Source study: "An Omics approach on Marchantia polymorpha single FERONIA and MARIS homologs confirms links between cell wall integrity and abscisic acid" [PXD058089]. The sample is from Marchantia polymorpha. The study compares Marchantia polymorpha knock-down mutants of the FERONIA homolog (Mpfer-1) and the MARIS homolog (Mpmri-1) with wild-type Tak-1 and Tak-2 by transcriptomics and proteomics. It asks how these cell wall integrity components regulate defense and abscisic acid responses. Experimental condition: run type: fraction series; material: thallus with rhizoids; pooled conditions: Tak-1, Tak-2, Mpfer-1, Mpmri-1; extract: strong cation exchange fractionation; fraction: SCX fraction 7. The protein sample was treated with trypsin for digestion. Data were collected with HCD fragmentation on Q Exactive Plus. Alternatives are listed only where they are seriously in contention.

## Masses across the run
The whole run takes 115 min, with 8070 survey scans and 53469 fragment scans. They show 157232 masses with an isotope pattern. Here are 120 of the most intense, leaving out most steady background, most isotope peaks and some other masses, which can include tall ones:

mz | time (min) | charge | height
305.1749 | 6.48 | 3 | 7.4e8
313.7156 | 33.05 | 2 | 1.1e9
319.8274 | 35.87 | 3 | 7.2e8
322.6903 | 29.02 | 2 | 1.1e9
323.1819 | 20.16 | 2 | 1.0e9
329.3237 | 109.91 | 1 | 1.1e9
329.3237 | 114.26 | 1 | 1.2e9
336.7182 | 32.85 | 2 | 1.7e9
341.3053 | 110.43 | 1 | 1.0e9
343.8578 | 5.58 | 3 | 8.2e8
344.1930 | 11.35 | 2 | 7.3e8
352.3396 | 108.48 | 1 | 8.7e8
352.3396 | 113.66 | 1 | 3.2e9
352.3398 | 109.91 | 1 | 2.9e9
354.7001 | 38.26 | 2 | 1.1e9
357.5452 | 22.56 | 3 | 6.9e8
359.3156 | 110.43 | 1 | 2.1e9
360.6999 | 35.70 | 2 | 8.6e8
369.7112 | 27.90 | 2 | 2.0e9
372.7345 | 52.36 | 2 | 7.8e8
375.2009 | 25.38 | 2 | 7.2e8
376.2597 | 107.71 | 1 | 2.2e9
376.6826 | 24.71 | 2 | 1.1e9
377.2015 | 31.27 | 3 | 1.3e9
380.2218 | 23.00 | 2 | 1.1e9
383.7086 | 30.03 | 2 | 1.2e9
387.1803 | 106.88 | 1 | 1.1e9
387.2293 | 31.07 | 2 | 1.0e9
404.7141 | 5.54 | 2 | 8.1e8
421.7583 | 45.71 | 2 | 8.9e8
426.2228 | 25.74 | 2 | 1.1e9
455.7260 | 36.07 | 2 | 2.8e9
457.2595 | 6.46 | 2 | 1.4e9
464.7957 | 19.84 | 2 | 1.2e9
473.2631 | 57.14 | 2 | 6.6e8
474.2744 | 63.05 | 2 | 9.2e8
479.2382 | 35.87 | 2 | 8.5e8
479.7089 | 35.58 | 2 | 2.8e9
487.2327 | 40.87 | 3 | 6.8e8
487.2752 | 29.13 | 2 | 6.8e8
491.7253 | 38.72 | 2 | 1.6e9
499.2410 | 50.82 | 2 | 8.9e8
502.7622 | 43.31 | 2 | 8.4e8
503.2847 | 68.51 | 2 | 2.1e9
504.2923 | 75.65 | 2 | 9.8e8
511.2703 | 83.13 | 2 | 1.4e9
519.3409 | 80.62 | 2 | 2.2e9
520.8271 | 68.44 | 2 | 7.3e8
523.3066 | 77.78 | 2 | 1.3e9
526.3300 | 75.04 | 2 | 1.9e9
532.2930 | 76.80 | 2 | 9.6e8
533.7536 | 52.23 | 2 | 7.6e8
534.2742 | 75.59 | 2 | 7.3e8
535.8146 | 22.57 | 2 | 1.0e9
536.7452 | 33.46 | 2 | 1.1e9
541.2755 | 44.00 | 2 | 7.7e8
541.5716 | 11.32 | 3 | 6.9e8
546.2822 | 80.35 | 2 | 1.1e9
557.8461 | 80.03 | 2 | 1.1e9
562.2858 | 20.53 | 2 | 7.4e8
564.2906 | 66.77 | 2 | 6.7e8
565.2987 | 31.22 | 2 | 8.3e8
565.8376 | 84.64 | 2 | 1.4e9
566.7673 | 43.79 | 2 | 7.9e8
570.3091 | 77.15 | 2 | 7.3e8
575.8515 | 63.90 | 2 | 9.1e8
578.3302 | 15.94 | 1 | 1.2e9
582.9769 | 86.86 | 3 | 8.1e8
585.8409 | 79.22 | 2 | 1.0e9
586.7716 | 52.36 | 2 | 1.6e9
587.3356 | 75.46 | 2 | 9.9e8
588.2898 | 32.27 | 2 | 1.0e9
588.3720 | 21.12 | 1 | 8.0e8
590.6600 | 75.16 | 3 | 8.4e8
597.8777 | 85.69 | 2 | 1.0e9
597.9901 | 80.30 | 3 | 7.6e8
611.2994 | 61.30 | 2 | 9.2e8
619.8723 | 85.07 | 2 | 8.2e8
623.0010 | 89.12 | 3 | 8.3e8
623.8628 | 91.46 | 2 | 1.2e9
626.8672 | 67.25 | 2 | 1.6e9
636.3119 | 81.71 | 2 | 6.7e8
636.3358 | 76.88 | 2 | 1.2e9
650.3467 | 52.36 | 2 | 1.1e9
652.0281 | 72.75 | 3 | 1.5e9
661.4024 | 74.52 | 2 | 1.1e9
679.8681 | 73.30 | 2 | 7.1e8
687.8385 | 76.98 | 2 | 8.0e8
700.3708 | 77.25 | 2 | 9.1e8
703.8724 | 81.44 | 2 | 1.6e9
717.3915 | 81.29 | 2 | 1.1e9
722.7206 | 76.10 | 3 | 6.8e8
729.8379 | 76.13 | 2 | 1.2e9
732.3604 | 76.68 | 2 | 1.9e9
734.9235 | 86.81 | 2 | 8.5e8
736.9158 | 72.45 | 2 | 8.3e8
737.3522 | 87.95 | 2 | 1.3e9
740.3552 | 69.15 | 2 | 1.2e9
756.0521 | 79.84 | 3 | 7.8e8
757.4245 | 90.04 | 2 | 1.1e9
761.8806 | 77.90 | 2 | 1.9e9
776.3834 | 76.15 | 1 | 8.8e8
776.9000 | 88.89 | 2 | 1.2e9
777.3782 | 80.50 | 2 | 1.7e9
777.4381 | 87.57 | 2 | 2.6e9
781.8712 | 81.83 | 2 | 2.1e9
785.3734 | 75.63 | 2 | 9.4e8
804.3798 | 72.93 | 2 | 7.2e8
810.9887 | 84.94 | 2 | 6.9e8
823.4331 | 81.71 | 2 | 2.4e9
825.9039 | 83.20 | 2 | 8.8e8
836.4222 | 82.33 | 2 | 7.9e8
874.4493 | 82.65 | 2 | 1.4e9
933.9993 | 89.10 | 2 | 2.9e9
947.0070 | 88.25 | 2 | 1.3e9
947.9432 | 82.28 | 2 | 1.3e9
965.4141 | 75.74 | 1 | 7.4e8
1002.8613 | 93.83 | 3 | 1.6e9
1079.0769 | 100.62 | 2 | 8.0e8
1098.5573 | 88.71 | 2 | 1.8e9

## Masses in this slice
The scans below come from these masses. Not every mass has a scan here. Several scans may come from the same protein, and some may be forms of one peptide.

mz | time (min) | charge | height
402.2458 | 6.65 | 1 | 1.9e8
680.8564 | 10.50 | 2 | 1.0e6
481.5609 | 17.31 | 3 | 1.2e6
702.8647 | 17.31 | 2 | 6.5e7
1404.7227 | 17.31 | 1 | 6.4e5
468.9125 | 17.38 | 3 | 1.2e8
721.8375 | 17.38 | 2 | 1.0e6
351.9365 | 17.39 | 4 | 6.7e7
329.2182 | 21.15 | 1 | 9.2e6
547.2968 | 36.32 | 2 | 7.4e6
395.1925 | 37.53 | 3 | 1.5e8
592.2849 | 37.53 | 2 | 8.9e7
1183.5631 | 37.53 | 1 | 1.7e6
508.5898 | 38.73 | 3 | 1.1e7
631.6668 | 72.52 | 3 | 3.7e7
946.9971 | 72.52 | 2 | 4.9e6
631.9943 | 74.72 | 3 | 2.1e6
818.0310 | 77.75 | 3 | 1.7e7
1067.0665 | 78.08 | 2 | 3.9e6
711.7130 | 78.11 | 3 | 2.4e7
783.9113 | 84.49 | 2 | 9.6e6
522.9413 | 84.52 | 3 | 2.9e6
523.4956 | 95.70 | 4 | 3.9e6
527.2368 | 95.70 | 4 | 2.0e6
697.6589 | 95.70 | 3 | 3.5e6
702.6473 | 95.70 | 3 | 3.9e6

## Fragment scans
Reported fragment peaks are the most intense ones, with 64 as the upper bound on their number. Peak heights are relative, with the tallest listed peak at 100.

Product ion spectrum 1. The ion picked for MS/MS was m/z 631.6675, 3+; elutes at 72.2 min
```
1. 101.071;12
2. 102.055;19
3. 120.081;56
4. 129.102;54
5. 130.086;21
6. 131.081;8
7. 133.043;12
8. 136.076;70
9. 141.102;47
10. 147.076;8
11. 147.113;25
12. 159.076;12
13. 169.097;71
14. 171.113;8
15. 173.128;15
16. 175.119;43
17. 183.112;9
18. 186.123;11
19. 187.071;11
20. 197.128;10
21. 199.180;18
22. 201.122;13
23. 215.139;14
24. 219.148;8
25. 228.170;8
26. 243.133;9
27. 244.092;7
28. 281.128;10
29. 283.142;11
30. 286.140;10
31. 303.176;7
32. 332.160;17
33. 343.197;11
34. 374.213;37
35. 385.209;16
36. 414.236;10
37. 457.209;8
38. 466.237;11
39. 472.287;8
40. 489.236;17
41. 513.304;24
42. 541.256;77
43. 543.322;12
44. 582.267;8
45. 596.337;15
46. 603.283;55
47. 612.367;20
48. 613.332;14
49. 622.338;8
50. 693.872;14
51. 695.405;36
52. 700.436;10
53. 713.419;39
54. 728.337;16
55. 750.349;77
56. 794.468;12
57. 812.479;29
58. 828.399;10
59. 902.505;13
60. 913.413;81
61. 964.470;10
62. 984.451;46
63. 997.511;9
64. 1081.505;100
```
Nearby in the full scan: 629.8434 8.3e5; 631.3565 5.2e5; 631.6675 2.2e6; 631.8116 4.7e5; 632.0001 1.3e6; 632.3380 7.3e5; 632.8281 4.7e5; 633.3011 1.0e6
Likeliest peptide: VKDAVVTVPAYFNDAQR
Assignment confidence: almost certain
Source protein: Uncharacterized protein (AXG93_4324s1140, A0A176VZV9)
Fragment matches:
* 1081.505 = y9
* 913.413 = y7
* 541.256 = y9(2+)
* 750.349 = y6
* 169.097 = internal-PA
* 136.076 = imm. Y
* 120.081 = imm. F
* 603.283 = y5
* 141.102 = internal-PA-CO
* 984.451 = y8
* 175.119 = y1
* 713.419 = b7
* 374.213 = y3
* 695.405 = b7-H2O
* 812.479 = b8
* 513.304 = b5
* 612.367 = b6
* 489.236 = y4
* 332.160 = internal-PAY
* 385.209 = internal-DAVV
* 173.128 = internal-VT-CO
* 693.872 = b13-H2O(2+)
* 201.122 = internal-VT
* 159.076 = internal-DA-CO
* 101.071 = imm. Q
* 794.468 = b8-H2O
* 187.071 = internal-DA
* 343.197 = b3
* 286.140 = internal-DAV
* 197.128 = internal-VP
* 414.236 = b4
* 183.112 = internal-VT-H2O
* 228.170 = b2
* 171.113 = internal-AV
* 457.209 = y7(2+)
* 303.176 = y2

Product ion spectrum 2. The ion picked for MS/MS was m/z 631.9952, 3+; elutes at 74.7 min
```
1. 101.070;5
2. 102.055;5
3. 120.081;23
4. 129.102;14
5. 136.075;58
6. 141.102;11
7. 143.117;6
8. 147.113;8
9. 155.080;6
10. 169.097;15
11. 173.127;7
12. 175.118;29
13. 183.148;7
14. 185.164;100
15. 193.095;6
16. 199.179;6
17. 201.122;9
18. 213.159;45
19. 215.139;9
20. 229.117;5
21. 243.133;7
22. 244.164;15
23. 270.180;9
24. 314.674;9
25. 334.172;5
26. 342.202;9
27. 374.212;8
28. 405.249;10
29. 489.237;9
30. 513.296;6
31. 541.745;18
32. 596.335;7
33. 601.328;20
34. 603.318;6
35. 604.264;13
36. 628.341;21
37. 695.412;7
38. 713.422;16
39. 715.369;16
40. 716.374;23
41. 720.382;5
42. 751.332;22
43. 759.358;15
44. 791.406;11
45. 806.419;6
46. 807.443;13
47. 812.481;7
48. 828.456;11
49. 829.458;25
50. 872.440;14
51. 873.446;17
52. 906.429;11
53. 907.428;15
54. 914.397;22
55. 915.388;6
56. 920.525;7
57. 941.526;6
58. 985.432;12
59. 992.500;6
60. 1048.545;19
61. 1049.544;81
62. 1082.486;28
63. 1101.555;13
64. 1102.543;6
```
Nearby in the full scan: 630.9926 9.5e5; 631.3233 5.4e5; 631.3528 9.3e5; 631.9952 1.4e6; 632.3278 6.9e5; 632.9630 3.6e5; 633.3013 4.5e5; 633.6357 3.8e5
Relative to scan 1, the neutral mass is about 0.98 Da heavier. Recurring here: that scan's b5, b7, b8, y1, y3 and y4. Shifted by that mass: that scan's y5 to 604.264, y6 to 751.332, y7 to 914.397, y8 to 985.432, y9 to 1082.486.
Likeliest peptide: VKDAVVTVPAYFN(deam)DAQR
Assignment confidence: almost certain
Source protein: Uncharacterized protein (AXG93_4324s1140, A0A176VZV9)
Fragment matches:
* 136.075 = imm. Y
* 175.118 = y1
* 1082.486 = y9
* 120.081 = imm. F
* 914.397 = y7
* 751.332 = y6
* 541.745 = y9(2+)
* 713.422 = b7
* 604.264 = y5
* 985.432 = y8
* 270.180 = internal-AVV
* 489.237 = y4
* 374.212 = y3
* 695.412 = b7-H2O
* 812.481 = b8
* 513.296 = b5
* 101.070 = imm. Q

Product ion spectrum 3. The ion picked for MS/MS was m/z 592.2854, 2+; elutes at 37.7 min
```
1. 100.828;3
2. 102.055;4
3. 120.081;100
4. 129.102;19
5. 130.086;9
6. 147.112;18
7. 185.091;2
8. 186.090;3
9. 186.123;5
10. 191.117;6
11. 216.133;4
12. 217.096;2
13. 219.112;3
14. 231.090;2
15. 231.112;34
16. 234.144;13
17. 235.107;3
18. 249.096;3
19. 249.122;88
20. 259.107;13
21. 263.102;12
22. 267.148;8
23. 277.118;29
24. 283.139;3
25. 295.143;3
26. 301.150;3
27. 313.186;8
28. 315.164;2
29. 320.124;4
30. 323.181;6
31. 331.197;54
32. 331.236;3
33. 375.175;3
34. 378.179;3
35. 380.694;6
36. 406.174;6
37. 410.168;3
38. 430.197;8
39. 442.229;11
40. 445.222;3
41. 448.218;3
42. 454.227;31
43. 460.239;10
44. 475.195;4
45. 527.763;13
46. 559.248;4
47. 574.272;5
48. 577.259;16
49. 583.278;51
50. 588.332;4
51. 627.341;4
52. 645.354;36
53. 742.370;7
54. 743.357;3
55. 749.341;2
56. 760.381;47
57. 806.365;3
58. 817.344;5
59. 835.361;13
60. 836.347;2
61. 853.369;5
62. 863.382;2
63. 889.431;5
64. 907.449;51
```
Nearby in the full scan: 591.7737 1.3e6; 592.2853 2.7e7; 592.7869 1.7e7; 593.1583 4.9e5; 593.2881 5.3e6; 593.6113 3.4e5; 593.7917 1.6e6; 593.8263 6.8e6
Likeliest peptide: EFFDGKEPSK
Assignment confidence: almost certain
Source protein: Uncharacterized protein (AXG93_4324s1140, A0A176VZV9)
Fragment matches:
* 120.081 = imm. F
* 249.122 = a2
* 331.197 = y3
* 907.449 = y8
* 583.278 = prec-H2O(2+)
* 760.381 = y7
* 645.354 = y6
* 454.227 = y8(2+)
* 277.118 = b2
* 129.102 = y1-H2O
* 147.112 = y1
* 835.361 = b7-H2O
* 259.107 = b2-H2O
* 527.763 = y9(2+)
* 234.144 = y2
* 263.102 = internal-FD
* 442.229 = y4-H2O
* 460.239 = y4
* 130.086 = y1-NH3
* 313.186 = y3-H2O
* 267.148 = internal-FF-CO
* 742.370 = y7-H2O
* 380.694 = y7(2+)
* 406.174 = b3-H2O
* 323.181 = y6(2+)
* 889.431 = y8-H2O
* 186.123 = internal-GK
* 853.369 = b7
* 216.133 = y2-H2O
* 102.055 = a1
* 627.341 = y6-H2O
* 588.332 = y5
* 320.124 = internal-FDG
* 448.218 = internal-FDGK
* 301.150 = internal-DGK
* 295.143 = internal-FF
* 743.357 = y7-NH3
* 410.168 = internal-FFD
* 235.107 = internal-FD-CO
* 445.222 = y8-H2O(2+)
* 315.164 = internal-GKE
* 185.091 = internal-PS
* 836.347 = b7-NH3

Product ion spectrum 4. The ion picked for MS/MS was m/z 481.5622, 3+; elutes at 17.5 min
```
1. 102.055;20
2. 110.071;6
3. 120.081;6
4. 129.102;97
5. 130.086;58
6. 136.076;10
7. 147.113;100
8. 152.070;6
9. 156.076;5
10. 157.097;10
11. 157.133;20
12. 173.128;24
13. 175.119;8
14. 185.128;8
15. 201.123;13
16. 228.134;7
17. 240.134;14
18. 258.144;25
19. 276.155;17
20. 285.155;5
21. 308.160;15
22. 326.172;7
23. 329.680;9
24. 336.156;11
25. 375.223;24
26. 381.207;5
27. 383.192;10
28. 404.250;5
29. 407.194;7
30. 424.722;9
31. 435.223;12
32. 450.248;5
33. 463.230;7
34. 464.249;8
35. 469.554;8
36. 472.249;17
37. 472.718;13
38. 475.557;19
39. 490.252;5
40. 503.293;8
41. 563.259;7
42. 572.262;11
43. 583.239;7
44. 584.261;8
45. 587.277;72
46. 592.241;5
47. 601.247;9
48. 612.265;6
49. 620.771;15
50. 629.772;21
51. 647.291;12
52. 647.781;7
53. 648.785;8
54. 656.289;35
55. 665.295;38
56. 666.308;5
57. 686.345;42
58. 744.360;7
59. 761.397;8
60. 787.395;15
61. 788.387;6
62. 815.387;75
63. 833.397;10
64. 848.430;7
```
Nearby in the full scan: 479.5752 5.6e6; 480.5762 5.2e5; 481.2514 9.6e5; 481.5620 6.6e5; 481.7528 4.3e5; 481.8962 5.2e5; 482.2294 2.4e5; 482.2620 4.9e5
Likeliest peptide: LADKIEESDKEK with a calcium ion in place of two protons (+37.947 Da); the site is not settled
Assignment confidence: highly likely
Source protein: Uncharacterized protein (AXG93_4324s1140, A0A176VZV9)
Fragment matches:
* 147.113 = y1
* 129.102 = y1-H2O
* 130.086 = y1-NH3
* 665.295 = y11(2+)
* 656.289 = y11-H2O(2+)
* 258.144 = y2-H2O
* 629.772 = y10(2+)
* 102.055 = imm. E
* 157.133 = a2
* 475.557 = prec-H2O(3+)
* 276.155 = y2
* 620.771 = y10-H2O(2+)
* 572.262 = y9(2+)
* 185.128 = b2
* 648.785 = b11(2+)
* 584.261 = b10(2+)
* 563.259 = y9-H2O(2+)
* 404.250 = y3

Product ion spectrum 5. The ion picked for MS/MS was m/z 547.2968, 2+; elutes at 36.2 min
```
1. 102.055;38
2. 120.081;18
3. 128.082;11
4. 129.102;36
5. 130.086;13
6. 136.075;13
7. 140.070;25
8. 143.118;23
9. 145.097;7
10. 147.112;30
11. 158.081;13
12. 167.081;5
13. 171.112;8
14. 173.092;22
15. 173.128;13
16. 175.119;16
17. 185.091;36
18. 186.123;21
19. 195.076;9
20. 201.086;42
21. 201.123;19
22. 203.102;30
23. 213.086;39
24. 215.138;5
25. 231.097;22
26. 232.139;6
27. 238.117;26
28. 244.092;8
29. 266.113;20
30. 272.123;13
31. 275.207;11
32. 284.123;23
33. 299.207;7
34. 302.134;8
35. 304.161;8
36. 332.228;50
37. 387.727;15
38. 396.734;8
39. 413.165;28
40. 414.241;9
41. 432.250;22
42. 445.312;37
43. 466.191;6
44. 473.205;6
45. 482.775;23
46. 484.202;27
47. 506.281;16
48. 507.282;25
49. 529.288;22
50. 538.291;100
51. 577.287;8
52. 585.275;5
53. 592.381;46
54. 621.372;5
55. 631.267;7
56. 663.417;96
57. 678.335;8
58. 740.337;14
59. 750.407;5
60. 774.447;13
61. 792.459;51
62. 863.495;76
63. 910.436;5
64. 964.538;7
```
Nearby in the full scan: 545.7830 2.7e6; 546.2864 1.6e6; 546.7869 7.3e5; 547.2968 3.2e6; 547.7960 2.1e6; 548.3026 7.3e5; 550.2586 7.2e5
Likeliest peptide: ETAEAFLGKK
Assignment confidence: almost certain
Source protein: Uncharacterized protein (AXG93_4324s1140, A0A176VZV9)
Fragment matches:
* 538.291 = prec-H2O(2+)
* 663.417 = y6
* 863.495 = y8
* 792.459 = y7
* 332.228 = y3
* 592.381 = y5
* 201.086 = internal-AE
* 213.086 = b2-H2O
* 102.055 = a1
* 445.312 = y4
* 129.102 = y1-H2O
* 203.102 = a2
* 147.112 = y1
* 413.165 = b4-H2O
* 484.202 = b5-H2O
* 284.123 = b3-H2O
* 143.118 = internal-LG-CO
* 482.775 = y9(2+)
* 173.092 = internal-TA
* 432.250 = y8(2+)
* 231.097 = b2
* 186.123 = internal-GK
* 120.081 = imm. F
* 387.727 = y7-H2O(2+)
* 272.123 = internal-AEA
* 774.447 = y7-H2O
* 130.086 = y1-NH3
* 275.207 = y2
* 171.112 = internal-LG
* 396.734 = y7(2+)
* 302.134 = b3
* 631.267 = b6-H2O
* 145.097 = internal-TA-CO
* 299.207 = internal-LGK
* 964.538 = y9

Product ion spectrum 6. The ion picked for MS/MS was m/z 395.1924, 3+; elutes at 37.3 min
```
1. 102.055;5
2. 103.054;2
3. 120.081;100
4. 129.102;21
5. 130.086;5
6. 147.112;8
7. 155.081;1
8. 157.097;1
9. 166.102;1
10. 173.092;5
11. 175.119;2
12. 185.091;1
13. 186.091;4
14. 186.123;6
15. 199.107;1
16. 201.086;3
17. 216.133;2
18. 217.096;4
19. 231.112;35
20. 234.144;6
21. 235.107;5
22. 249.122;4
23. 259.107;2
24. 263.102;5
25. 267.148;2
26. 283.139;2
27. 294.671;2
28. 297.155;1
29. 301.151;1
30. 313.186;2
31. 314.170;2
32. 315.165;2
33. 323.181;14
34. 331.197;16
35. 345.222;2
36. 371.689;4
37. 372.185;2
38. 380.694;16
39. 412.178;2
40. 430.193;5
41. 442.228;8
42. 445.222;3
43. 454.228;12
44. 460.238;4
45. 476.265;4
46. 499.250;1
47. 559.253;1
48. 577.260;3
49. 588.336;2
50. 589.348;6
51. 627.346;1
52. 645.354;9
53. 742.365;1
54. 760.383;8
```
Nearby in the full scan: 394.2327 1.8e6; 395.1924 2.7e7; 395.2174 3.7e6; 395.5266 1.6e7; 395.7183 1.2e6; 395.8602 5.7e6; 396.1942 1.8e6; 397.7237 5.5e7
The same neutral mass as scan 3, in a different charge state and at about the same time. The peaks in common include that scan's y3, y4, y5, y6, y6(2+), y7, y7(2+) and y8(2+).
Likeliest peptide: EFFDGKEPSK
Assignment confidence: almost certain
Source protein: Uncharacterized protein (AXG93_4324s1140, A0A176VZV9)
Fragment matches:
* 120.081 = imm. F
* 129.102 = y1-H2O
* 331.197 = y3
* 380.694 = y7(2+)
* 323.181 = y6(2+)
* 454.228 = y8(2+)
* 645.354 = y6
* 760.383 = y7
* 147.112 = y1
* 442.228 = y4-H2O
* 234.144 = y2
* 186.123 = internal-GK
* 263.102 = internal-FD
* 130.086 = y1-NH3
* 430.193 = internal-DGKE
* 235.107 = internal-FD-CO
* 102.055 = a1
* 460.238 = y4
* 249.122 = a2
* 371.689 = y7-H2O(2+)
* 445.222 = y8-H2O(2+)
* 259.107 = b2-H2O
* 372.185 = y7-NH3(2+)
* 315.165 = internal-GKE
* 313.186 = y3-H2O
* 216.133 = y2-H2O
* 314.170 = y3-NH3
* 294.671 = y5(2+)
* 588.336 = y5
* 185.091 = internal-PS
* 157.097 = y3-H2O(2+)
* 301.151 = internal-DGK
* 166.102 = y3(2+)
* 297.155 = internal-GKE-H2O
* 627.346 = y6-H2O
* 742.365 = y7-H2O

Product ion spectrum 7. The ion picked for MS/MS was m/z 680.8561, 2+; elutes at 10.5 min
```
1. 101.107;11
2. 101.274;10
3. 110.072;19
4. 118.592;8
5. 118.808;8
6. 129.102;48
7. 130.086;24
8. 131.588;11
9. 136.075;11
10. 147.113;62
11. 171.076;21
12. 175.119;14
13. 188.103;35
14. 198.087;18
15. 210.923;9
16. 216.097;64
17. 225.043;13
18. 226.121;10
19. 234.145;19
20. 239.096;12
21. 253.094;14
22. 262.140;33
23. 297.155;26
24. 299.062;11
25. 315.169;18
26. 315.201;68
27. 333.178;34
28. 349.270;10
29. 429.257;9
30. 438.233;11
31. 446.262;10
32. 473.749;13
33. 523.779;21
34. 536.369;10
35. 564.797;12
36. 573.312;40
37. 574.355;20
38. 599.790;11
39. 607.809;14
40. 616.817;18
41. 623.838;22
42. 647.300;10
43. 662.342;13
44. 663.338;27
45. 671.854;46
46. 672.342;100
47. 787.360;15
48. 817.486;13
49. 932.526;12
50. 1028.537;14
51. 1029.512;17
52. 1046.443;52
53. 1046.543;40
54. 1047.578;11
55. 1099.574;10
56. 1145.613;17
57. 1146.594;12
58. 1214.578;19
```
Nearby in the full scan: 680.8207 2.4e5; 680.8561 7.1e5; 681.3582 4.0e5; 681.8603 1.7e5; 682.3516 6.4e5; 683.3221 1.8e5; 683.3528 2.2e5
Likeliest peptide: NTVNDKDKLADK
Assignment confidence: almost certain
Source protein: Uncharacterized protein (AXG93_4324s1140, A0A176VZV9)
Fragment matches:
* 672.342 = b6
* 216.097 = b2
* 147.113 = y1
* 129.102 = y1-H2O
* 671.854 = prec-H2O(2+)
* 573.312 = y10(2+)
* 1046.543 = y9
* 188.103 = a2
* 333.178 = y3
* 262.140 = y2
* 297.155 = b3-H2O
* 130.086 = y1-NH3
* 623.838 = y11(2+)
* 523.779 = y9(2+)
* 574.355 = y5
* 1214.578 = b11
* 198.087 = b2-H2O
* 315.169 = b3
* 1029.512 = y9-NH3
* 1145.613 = y10
* 787.360 = b7
* 1028.537 = b9
* 607.809 = b11(2+)
* 817.486 = y7
* 564.797 = y10-NH3(2+)
* 101.107 = imm. K
* 446.262 = y4
* 1099.574 = b10

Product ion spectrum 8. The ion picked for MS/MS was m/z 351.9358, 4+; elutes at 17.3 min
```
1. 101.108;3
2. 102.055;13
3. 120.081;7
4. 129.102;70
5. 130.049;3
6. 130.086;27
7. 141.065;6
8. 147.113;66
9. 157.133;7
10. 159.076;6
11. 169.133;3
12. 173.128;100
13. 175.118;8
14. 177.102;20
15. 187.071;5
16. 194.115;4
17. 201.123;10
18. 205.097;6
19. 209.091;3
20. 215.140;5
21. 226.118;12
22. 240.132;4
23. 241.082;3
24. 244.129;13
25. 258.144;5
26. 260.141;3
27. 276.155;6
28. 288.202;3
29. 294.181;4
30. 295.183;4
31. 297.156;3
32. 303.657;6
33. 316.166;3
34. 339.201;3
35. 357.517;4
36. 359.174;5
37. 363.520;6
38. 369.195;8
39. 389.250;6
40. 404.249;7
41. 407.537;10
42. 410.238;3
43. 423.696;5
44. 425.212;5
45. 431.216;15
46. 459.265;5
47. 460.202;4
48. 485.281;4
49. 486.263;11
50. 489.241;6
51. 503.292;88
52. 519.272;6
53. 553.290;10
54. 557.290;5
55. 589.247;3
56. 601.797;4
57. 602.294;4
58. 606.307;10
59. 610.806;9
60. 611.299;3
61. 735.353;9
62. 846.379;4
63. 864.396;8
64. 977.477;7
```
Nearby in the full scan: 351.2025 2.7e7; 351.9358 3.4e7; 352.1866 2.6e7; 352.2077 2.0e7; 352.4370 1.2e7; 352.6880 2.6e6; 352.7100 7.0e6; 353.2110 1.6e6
Relative to scan 4, the neutral mass is about 37.95 Da lighter. Recurring here: that scan's y1, y2 and y3. Shifted by that mass, divided by the ion's charge: scan 4's y9(2+) to 553.290, y10(2+) to 610.806.
Likeliest peptide: LADKIEESDKEK
Assignment confidence: almost certain
Source protein: Uncharacterized protein (AXG93_4324s1140, A0A176VZV9)
Fragment matches:
* 129.102 = y1-H2O
* 147.113 = y1
* 130.086 = y1-NH3
* 431.216 = y11(3+)
* 102.055 = imm. E
* 606.307 = y5
* 407.537 = y10(3+)
* 553.290 = y9(2+)
* 610.806 = y10(2+)
* 735.353 = y6
* 864.396 = y7
* 369.195 = y9(3+)
* 977.477 = y8
* 157.133 = a2
* 404.249 = y3
* 489.241 = y8(2+)
* 276.155 = y2
* 519.272 = y4
* 303.657 = y5(2+)
* 423.696 = y7-H2O(2+)
* 258.144 = y2-H2O
* 359.174 = y6-H2O(2+)
* 602.294 = y10-NH3(2+)
* 846.379 = y7-H2O
* 194.115 = y3-NH3(2+)
* 601.797 = y10-H2O(2+)
* 460.202 = internal-ESDK
* 410.238 = b4-H2O
* 101.108 = imm. K
* 260.141 = y4(2+)

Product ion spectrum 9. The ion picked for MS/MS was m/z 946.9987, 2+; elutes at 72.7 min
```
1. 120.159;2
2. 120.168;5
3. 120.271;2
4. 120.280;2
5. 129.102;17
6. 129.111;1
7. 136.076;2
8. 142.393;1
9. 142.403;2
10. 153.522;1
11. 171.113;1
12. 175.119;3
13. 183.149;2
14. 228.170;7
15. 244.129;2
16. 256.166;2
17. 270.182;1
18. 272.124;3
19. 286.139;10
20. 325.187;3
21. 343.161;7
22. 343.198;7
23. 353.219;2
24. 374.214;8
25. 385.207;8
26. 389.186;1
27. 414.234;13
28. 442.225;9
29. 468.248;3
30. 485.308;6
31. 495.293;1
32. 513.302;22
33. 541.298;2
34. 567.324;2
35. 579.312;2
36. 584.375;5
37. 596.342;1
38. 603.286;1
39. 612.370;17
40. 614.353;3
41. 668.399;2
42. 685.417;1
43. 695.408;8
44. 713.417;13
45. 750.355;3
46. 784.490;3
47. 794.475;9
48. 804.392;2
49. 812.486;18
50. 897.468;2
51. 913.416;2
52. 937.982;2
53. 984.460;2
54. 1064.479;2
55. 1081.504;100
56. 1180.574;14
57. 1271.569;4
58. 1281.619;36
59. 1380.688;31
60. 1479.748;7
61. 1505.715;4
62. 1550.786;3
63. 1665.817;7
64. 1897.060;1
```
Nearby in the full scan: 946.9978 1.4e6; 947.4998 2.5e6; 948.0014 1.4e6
Same neutral mass as scan 1, in a different charge state and at about the same time. Recurring here: scan 1's b8, y1, y3, y5, y6, y7, y8 and y9.
Likeliest peptide: VKDAVVTVPAYFNDAQR
Assignment confidence: almost certain
Source protein: Uncharacterized protein (AXG93_4324s1140, A0A176VZV9)
Fragment matches:
* 1081.504 = y9
* 1281.619 = y11
* 1380.688 = y12
* 513.302 = b5
* 812.486 = b8
* 612.370 = b6
* 1180.574 = y10
* 414.234 = b4
* 713.417 = b7
* 286.139 = internal-DAV
* 794.475 = b8-H2O
* 374.214 = y3
* 385.207 = internal-DAVV
* 695.408 = b7-H2O
* 228.170 = b2
* 1665.817 = y15
* 1479.748 = y13
* 343.198 = b3
* 485.308 = a5
* 584.375 = a6
* 784.490 = a8
* 750.355 = y6
* 1550.786 = y14
* 175.119 = y1
* 325.187 = b3-H2O
* 984.460 = y8
* 913.416 = y7
* 244.129 = internal-KD
* 937.982 = prec-H2O(2+)
* 897.468 = y16(2+)
* 136.076 = imm. Y
* 1064.479 = y9-NH3
* 129.111 = imm. R
* 171.113 = internal-AV
* 495.293 = b5-H2O
* 270.182 = internal-AVV
* 603.286 = y5

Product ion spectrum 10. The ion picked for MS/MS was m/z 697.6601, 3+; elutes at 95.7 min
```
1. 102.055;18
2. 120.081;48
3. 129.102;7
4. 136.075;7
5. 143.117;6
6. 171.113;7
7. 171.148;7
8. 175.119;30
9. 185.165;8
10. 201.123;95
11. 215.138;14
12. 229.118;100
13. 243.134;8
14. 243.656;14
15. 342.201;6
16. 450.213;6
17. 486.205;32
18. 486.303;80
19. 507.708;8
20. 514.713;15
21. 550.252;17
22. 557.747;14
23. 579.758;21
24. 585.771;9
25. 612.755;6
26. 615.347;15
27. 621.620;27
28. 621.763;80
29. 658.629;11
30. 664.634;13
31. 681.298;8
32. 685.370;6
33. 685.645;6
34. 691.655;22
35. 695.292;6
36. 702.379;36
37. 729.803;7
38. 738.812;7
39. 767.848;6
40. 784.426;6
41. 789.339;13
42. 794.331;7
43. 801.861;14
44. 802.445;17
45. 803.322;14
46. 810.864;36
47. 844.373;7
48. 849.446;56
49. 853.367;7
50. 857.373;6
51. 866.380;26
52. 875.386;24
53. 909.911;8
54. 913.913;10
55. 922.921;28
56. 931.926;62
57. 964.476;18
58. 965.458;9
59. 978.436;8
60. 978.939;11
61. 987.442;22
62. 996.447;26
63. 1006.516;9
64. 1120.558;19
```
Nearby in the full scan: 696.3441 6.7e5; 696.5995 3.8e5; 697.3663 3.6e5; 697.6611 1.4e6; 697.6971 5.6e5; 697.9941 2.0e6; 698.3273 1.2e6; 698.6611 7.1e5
Likeliest peptide: VEIESLFDGVDFSEPLTR plus a potassium ion in place of a proton (+37.956 Da), site not determined
Assignment confidence: highly likely
Source protein: Uncharacterized protein (AXG93_4324s1140, A0A176VZV9)
Fragment matches:
* 229.118 = b2
* 201.123 = a2
* 486.303 = y4
* 931.926 = y16(2+)
* 849.446 = y7
* 120.081 = imm. F
* 702.379 = y6
* 810.864 = y14(2+)
* 175.119 = y1
* 922.921 = y16-H2O(2+)
* 621.620 = y16(3+)
* 866.380 = y15-H2O(2+)
* 996.447 = y17(2+)
* 875.386 = y15(2+)
* 691.655 = prec-H2O(3+)
* 987.442 = y17-H2O(2+)
* 1120.558 = y10
* 964.476 = y8
* 102.055 = imm. E
* 615.347 = y5
* 801.861 = y14-H2O(2+)
* 215.138 = internal-LT
* 243.656 = y4(2+)
* 664.634 = y17(3+)
* 243.134 = internal-EI
* 342.201 = b3

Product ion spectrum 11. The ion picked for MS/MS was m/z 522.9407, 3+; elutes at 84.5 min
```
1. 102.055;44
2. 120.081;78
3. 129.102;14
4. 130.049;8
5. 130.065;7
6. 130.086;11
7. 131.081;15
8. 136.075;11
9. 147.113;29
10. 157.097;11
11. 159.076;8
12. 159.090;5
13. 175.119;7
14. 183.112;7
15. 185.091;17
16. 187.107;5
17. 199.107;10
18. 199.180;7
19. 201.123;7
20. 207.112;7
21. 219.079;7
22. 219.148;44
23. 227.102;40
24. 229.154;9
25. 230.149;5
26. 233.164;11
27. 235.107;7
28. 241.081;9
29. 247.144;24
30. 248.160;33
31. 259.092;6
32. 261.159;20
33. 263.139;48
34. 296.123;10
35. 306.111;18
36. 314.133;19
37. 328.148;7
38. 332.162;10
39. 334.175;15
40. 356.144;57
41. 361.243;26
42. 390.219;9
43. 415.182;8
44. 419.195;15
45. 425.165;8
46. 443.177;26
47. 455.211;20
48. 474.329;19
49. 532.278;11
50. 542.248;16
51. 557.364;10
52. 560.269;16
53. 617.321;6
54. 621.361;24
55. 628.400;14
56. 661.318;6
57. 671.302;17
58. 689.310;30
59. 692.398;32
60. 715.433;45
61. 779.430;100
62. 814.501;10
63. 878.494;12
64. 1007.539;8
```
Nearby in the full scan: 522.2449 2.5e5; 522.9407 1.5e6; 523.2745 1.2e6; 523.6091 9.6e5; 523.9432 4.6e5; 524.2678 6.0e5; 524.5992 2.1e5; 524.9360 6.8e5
Likeliest peptide: VFSPEEVSAM(ox)ILTK
Assignment confidence: almost certain
Source protein: Uncharacterized protein (AXG93_4324s1140, A0A176VZV9)
Fragment matches:
* 779.430 = y7
* 120.081 = imm. F
* 356.144 = internal-PEE
* 715.433 = y7-CH4SO
* 102.055 = imm. E
* 219.148 = a2
* 227.102 = internal-PE
* 248.160 = y2
* 692.398 = y6
* 689.310 = b6
* 147.113 = y1
* 361.243 = y3
* 443.177 = internal-SPEE
* 621.361 = y5
* 247.144 = b2
* 455.211 = internal-PEEV
* 474.329 = y4
* 314.133 = internal-SPE
* 306.111 = internal-SAM(ox)
* 185.091 = internal-SP
* 671.302 = b6-H2O
* 560.269 = b5
* 419.195 = internal-SAM(ox)I
* 334.175 = b3
* 131.081 = internal-SA-CO
* 129.102 = y1-H2O
* 628.400 = y6-CH4SO
* 878.494 = y8
* 130.086 = y1-NH3
* 532.278 = a5
* 157.097 = internal-SP-CO
* 199.107 = internal-PE-CO
* 814.501 = y8-CH4SO
* 296.123 = internal-SPE-H2O
* 557.364 = y5-CH4SO
* 332.162 = internal-FSP
* 390.219 = y7(2+)
* 241.081 = internal-EE-H2O
* 229.154 = y4-NH3(2+)
* 159.076 = internal-SA
* 1007.539 = y9
* 235.107 = internal-FS
* 219.079 = internal-AM(ox)
* 207.112 = internal-FS-CO
* 259.092 = internal-EE
* 617.321 = y11(2+)
* 661.318 = a6
* 230.149 = y2-H2O
* 187.107 = internal-VS

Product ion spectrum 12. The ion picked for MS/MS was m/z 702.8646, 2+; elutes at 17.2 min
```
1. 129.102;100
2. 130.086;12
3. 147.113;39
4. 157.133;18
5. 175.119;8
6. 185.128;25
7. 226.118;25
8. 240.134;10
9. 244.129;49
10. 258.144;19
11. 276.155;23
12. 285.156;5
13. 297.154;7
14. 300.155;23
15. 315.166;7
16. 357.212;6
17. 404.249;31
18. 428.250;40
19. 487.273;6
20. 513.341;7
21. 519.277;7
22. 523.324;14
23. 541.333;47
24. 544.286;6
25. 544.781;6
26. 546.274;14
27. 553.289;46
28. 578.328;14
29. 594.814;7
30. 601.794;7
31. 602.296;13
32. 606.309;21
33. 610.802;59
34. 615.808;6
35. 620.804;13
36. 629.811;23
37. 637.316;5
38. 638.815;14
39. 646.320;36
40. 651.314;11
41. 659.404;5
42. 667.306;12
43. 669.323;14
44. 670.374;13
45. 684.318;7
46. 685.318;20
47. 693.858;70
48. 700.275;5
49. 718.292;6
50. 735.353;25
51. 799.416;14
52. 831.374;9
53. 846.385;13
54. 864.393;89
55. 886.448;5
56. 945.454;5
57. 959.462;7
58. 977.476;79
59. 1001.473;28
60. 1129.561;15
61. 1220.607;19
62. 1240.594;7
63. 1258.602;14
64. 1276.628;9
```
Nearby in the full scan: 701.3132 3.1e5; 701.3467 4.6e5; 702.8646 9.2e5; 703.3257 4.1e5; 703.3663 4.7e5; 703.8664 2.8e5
The same neutral mass as scan 8, in a different charge state and at about the same time. Recurring here: scan 8's y3, y4, y5, y6, y7, y8, y9(2+) and y10(2+).
Likeliest peptide: LADKIEESDKEK
Assignment confidence: almost certain
Source protein: Uncharacterized protein (AXG93_4324s1140, A0A176VZV9)
Fragment matches:
* 129.102 = y1-H2O
* 864.393 = y7
* 977.476 = y8
* 693.858 = prec-H2O(2+)
* 610.802 = y10(2+)
* 244.129 = internal-DK
* 541.333 = b5
* 553.289 = y9(2+)
* 428.250 = b4
* 147.113 = y1
* 646.320 = y11(2+)
* 404.249 = y3
* 1001.473 = b9
* 185.128 = b2
* 735.353 = y6
* 276.155 = y2
* 300.155 = b3
* 629.811 = b11(2+)
* 606.309 = y5
* 258.144 = y2-H2O
* 1220.607 = y10
* 157.133 = a2
* 1129.561 = b10
* 523.324 = b5-H2O
* 799.416 = b7
* 1258.602 = b11
* 846.385 = y7-H2O
* 670.374 = b6
* 620.804 = b11-H2O(2+)
* 130.086 = y1-NH3
* 519.277 = y4
* 601.794 = y10-H2O(2+)
* 1240.594 = b11-H2O
* 315.166 = internal-ADK
* 959.462 = y8-H2O
* 513.341 = a5
* 544.781 = y9-NH3(2+)
* 357.212 = internal-DKI
* 544.286 = y9-H2O(2+)
* 637.316 = y11-H2O(2+)
* 886.448 = b8

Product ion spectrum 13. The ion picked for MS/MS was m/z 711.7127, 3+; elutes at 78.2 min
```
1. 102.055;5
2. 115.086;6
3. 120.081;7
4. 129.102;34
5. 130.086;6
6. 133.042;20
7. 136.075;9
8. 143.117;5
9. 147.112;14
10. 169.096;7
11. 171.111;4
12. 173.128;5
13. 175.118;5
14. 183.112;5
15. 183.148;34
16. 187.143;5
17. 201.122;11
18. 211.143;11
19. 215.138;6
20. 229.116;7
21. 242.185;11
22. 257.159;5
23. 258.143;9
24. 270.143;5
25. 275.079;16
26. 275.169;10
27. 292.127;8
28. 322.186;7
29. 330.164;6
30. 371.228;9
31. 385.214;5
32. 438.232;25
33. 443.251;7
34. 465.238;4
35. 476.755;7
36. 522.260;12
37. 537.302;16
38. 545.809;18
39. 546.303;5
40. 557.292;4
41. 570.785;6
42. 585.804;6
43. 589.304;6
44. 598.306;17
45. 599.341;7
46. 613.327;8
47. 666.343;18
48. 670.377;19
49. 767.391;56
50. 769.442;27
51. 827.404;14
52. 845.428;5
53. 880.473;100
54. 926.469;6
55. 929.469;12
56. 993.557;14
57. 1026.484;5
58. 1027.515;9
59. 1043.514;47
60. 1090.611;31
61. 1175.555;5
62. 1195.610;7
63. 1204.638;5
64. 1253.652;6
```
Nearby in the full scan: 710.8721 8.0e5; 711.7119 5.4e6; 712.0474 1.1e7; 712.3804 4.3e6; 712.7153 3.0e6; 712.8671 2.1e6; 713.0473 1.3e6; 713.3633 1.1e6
Likeliest peptide: LKEVEAVC(cam)NPIITEVYQK
Assignment confidence: almost certain
Source protein: Uncharacterized protein (AXG93_4324s1140, A0A176VZV9)
Fragment matches:
* 880.473 = y7
* 767.391 = y6
* 1043.514 = b9
* 183.148 = internal-PI-CO
* 129.102 = y1-H2O
* 1090.611 = y9
* 769.442 = b7
* 438.232 = y3
* 133.042 = imm. C(cam)
* 670.377 = b6
* 666.343 = y5
* 545.809 = y9(2+)
* 537.302 = y4
* 275.079 = internal-C(cam)N
* 147.112 = y1
* 993.557 = y8
* 929.469 = b8
* 522.260 = b9(2+)
* 211.143 = internal-PI
* 242.185 = b2
* 201.122 = internal-EV-CO
* 275.169 = y2
* 258.143 = y2-NH3
* 371.228 = b3
* 136.075 = imm. Y
* 292.127 = internal-YQ
* 229.116 = internal-EV
* 599.341 = b5
* 443.251 = internal-ITEV
* 1253.652 = b11
* 130.086 = y1-NH3
* 215.138 = internal-IT
* 570.785 = b10(2+)
* 330.164 = internal-TEV
* 257.159 = y2-H2O
* 102.055 = imm. E
* 143.117 = internal-AV-CO
* 1026.484 = b9-NH3
* 1204.638 = y10
* 187.143 = internal-IT-CO
* 465.238 = b8(2+)
* 171.111 = internal-AV

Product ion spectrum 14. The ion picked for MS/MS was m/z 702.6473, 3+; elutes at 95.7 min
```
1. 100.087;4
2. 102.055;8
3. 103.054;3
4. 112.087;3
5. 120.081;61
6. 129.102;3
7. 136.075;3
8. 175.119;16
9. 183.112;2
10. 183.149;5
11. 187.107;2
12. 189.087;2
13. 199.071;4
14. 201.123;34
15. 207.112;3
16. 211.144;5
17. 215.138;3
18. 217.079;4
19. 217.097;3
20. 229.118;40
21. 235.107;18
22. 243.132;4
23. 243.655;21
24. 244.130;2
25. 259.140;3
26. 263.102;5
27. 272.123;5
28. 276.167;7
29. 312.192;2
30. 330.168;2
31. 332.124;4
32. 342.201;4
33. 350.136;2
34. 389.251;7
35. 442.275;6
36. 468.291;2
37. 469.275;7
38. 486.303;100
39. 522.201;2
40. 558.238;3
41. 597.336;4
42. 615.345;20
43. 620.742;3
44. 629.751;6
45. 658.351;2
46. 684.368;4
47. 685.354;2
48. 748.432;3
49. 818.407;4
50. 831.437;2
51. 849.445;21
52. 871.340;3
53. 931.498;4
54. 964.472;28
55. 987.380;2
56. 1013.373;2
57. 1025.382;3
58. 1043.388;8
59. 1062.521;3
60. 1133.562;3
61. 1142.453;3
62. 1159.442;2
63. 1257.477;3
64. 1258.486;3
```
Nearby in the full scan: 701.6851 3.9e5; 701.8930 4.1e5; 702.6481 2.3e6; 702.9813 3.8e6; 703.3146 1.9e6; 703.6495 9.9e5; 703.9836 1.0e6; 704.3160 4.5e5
Relative to scan 10, this peptide measures about 14.96 Da heavier. The peaks in common include scan 10's b2, b3, y1, y4, y4(2+), y5, y7 and y8.
Likeliest peptide: VEIESLFDGVDFSEPLTR plus an iron(III) ion in place of three protons (+52.911 Da), site not determined
Assignment confidence: highly likely
Source protein: Uncharacterized protein (AXG93_4324s1140, A0A176VZV9)
Fragment matches:
* 486.303 = y4
* 120.081 = imm. F
* 229.118 = b2
* 201.123 = a2
* 964.472 = y8
* 243.655 = y4(2+)
* 849.445 = y7
* 615.345 = y5
* 235.107 = internal-FS
* 175.119 = y1
* 1043.388 = b9
* 102.055 = imm. E
* 469.275 = y4-NH3
* 276.167 = y2
* 389.251 = y3
* 263.102 = internal-FD
* 272.123 = internal-DGV
* 211.144 = internal-PL
* 183.149 = internal-PL-CO
* 597.336 = y5-H2O
* 342.201 = b3
* 243.132 = internal-EI
* 684.368 = y6-H2O
* 332.124 = internal-DFS-H2O
* 259.140 = y2-NH3
* 1258.486 = b11 isotope
* 1257.477 = b11
* 871.340 = b7
* 215.138 = internal-LT
* 217.097 = internal-FS-H2O
* 1142.453 = b10
* 112.087 = imm. R-NH3
* 1025.382 = b9-H2O
* 207.112 = internal-FS-CO
* 468.291 = y4-H2O
* 685.354 = y6-NH3
* 312.192 = internal-PLT
* 831.437 = y7-H2O
* 350.136 = internal-DFS

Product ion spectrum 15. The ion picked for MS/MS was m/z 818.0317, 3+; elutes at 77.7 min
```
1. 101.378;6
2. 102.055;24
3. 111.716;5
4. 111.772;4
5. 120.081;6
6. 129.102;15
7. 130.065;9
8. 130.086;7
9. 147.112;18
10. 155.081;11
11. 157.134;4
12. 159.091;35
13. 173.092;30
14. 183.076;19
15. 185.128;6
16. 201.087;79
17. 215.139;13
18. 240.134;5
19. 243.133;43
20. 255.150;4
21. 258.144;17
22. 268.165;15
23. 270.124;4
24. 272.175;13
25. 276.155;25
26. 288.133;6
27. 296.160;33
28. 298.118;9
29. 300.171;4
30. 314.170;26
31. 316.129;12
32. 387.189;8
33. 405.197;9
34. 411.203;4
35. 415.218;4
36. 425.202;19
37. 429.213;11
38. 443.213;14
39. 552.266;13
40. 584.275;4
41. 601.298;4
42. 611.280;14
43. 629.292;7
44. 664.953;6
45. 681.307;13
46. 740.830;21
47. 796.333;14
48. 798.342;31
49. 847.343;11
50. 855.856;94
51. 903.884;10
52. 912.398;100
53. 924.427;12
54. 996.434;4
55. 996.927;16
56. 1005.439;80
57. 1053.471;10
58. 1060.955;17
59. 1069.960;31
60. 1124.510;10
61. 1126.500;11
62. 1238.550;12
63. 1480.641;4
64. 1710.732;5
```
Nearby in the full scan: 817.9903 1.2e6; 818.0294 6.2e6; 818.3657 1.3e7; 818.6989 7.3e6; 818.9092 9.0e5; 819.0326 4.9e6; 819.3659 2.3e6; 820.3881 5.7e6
Likeliest peptide: EALEWLDDNQNAEKDEFEEK
Assignment confidence: almost certain
Source protein: Uncharacterized protein (AXG93_4324s1140, A0A176VZV9)
Fragment matches:
* 912.398 = y15(2+)
* 855.856 = y14(2+)
* 1005.439 = y16(2+)
* 201.087 = b2
* 243.133 = internal-LE
* 159.091 = imm. W
* 296.160 = b3-H2O
* 1069.960 = y17(2+)
* 798.342 = y13(2+)
* 173.092 = a2
* 314.170 = b3
* 276.155 = y2
* 102.055 = a1
* 740.830 = y12(2+)
* 425.202 = b4-H2O
* 183.076 = b2-H2O
* 147.112 = y1
* 1060.955 = y17-H2O(2+)
* 258.144 = y2-H2O
* 996.927 = y16-NH3(2+)
* 129.102 = y1-H2O
* 443.213 = b4
* 611.280 = b5-H2O
* 796.333 = y6
* 681.307 = y5
* 272.175 = internal-WL-CO
* 552.266 = y4
* 215.139 = internal-LE-CO
* 924.427 = y7
* 1238.550 = y10
* 316.129 = internal-EW
* 1126.500 = y18(2+)
* 429.213 = internal-LEW
* 847.343 = y14-NH3(2+)
* 1124.510 = y9
* 1053.471 = y8
* 903.884 = y15-NH3(2+)
* 405.197 = y3
* 298.118 = internal-EW-H2O
* 387.189 = y3-H2O
* 130.086 = y1-NH3
* 629.292 = b5
* 120.081 = imm. F
* 288.133 = internal-EW-CO
* 185.128 = internal-AL
* 996.434 = y16-H2O(2+)
* 300.171 = internal-WL
* 157.134 = internal-AL-CO
* 411.203 = internal-LEW-H2O
* 601.298 = a5
* 1480.641 = y12
* 415.218 = a4

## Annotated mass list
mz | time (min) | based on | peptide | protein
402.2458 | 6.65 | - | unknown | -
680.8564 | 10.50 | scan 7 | NTVNDKDKLADK | Uncharacterized protein (A0A176VZV9)
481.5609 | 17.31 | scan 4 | LADKIEESDKEK, carrying a calcium ion in place of two protons (+37.947 Da) at an undetermined site | Uncharacterized protein (A0A176VZV9)
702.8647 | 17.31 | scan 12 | LADKIEESDKEK | Uncharacterized protein (A0A176VZV9)
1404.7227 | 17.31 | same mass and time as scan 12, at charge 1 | LADKIEESDKEK | Uncharacterized protein (A0A176VZV9)
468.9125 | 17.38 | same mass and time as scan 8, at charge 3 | LADKIEESDKEK | Uncharacterized protein (A0A176VZV9)
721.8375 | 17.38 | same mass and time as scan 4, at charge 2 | LADKIEESDKEK plus a calcium ion in place of two protons (+37.947 Da), site not determined | Uncharacterized protein (A0A176VZV9)
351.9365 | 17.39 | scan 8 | LADKIEESDKEK | Uncharacterized protein (A0A176VZV9)
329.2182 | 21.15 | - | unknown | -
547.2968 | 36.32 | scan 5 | ETAEAFLGKK | Uncharacterized protein (A0A176VZV9)
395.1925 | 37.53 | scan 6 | EFFDGKEPSK | Uncharacterized protein (A0A176VZV9)
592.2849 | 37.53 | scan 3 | EFFDGKEPSK | Uncharacterized protein (A0A176VZV9)
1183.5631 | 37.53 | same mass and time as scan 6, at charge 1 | EFFDGKEPSK | Uncharacterized protein (A0A176VZV9)
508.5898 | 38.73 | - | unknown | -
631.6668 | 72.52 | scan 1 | VKDAVVTVPAYFNDAQR | Uncharacterized protein (A0A176VZV9)
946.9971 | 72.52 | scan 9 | VKDAVVTVPAYFNDAQR | Uncharacterized protein (A0A176VZV9)
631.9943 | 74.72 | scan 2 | VKDAVVTVPAYFN(deam)DAQR | Uncharacterized protein (A0A176VZV9)
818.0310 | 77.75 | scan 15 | EALEWLDDNQNAEKDEFEEK | Uncharacterized protein (A0A176VZV9)
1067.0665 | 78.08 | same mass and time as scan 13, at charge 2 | LKEVEAVC(cam)NPIITEVYQK | Uncharacterized protein (A0A176VZV9)
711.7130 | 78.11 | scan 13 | LKEVEAVC(cam)NPIITEVYQK | Uncharacterized protein (A0A176VZV9)
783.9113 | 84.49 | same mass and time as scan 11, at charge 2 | VFSPEEVSAM(ox)ILTK | Uncharacterized protein (A0A176VZV9)
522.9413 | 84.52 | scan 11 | VFSPEEVSAM(ox)ILTK | Uncharacterized protein (A0A176VZV9)
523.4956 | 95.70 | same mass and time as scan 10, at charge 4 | VEIESLFDGVDFSEPLTR with a potassium ion in place of a proton (+37.956 Da) (unlocalised) | Uncharacterized protein (A0A176VZV9)
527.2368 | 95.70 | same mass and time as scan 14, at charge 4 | VEIESLFDGVDFSEPLTR with an iron(III) ion in place of three protons (+52.911 Da); the site is not settled | Uncharacterized protein (A0A176VZV9)
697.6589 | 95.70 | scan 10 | VEIESLFDGVDFSEPLTR with a potassium ion in place of a proton (+37.956 Da) (unlocalised) | Uncharacterized protein (A0A176VZV9)
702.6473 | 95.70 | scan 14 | VEIESLFDGVDFSEPLTR plus an iron(III) ion in place of three protons (+52.911 Da), site not determined | Uncharacterized protein (A0A176VZV9)

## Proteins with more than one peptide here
- Scans 1, 2, 3, 4, 5, 6, 7, 8, 9, 10, 11, 12, 13, 14 and 15: 9 peptides of Uncharacterized protein (AXG93_4324s1140, A0A176VZV9). These scans cover residues 140-153, 156-182, 308-325, 378-387, 577-596 and 603-640 of its 659 residues.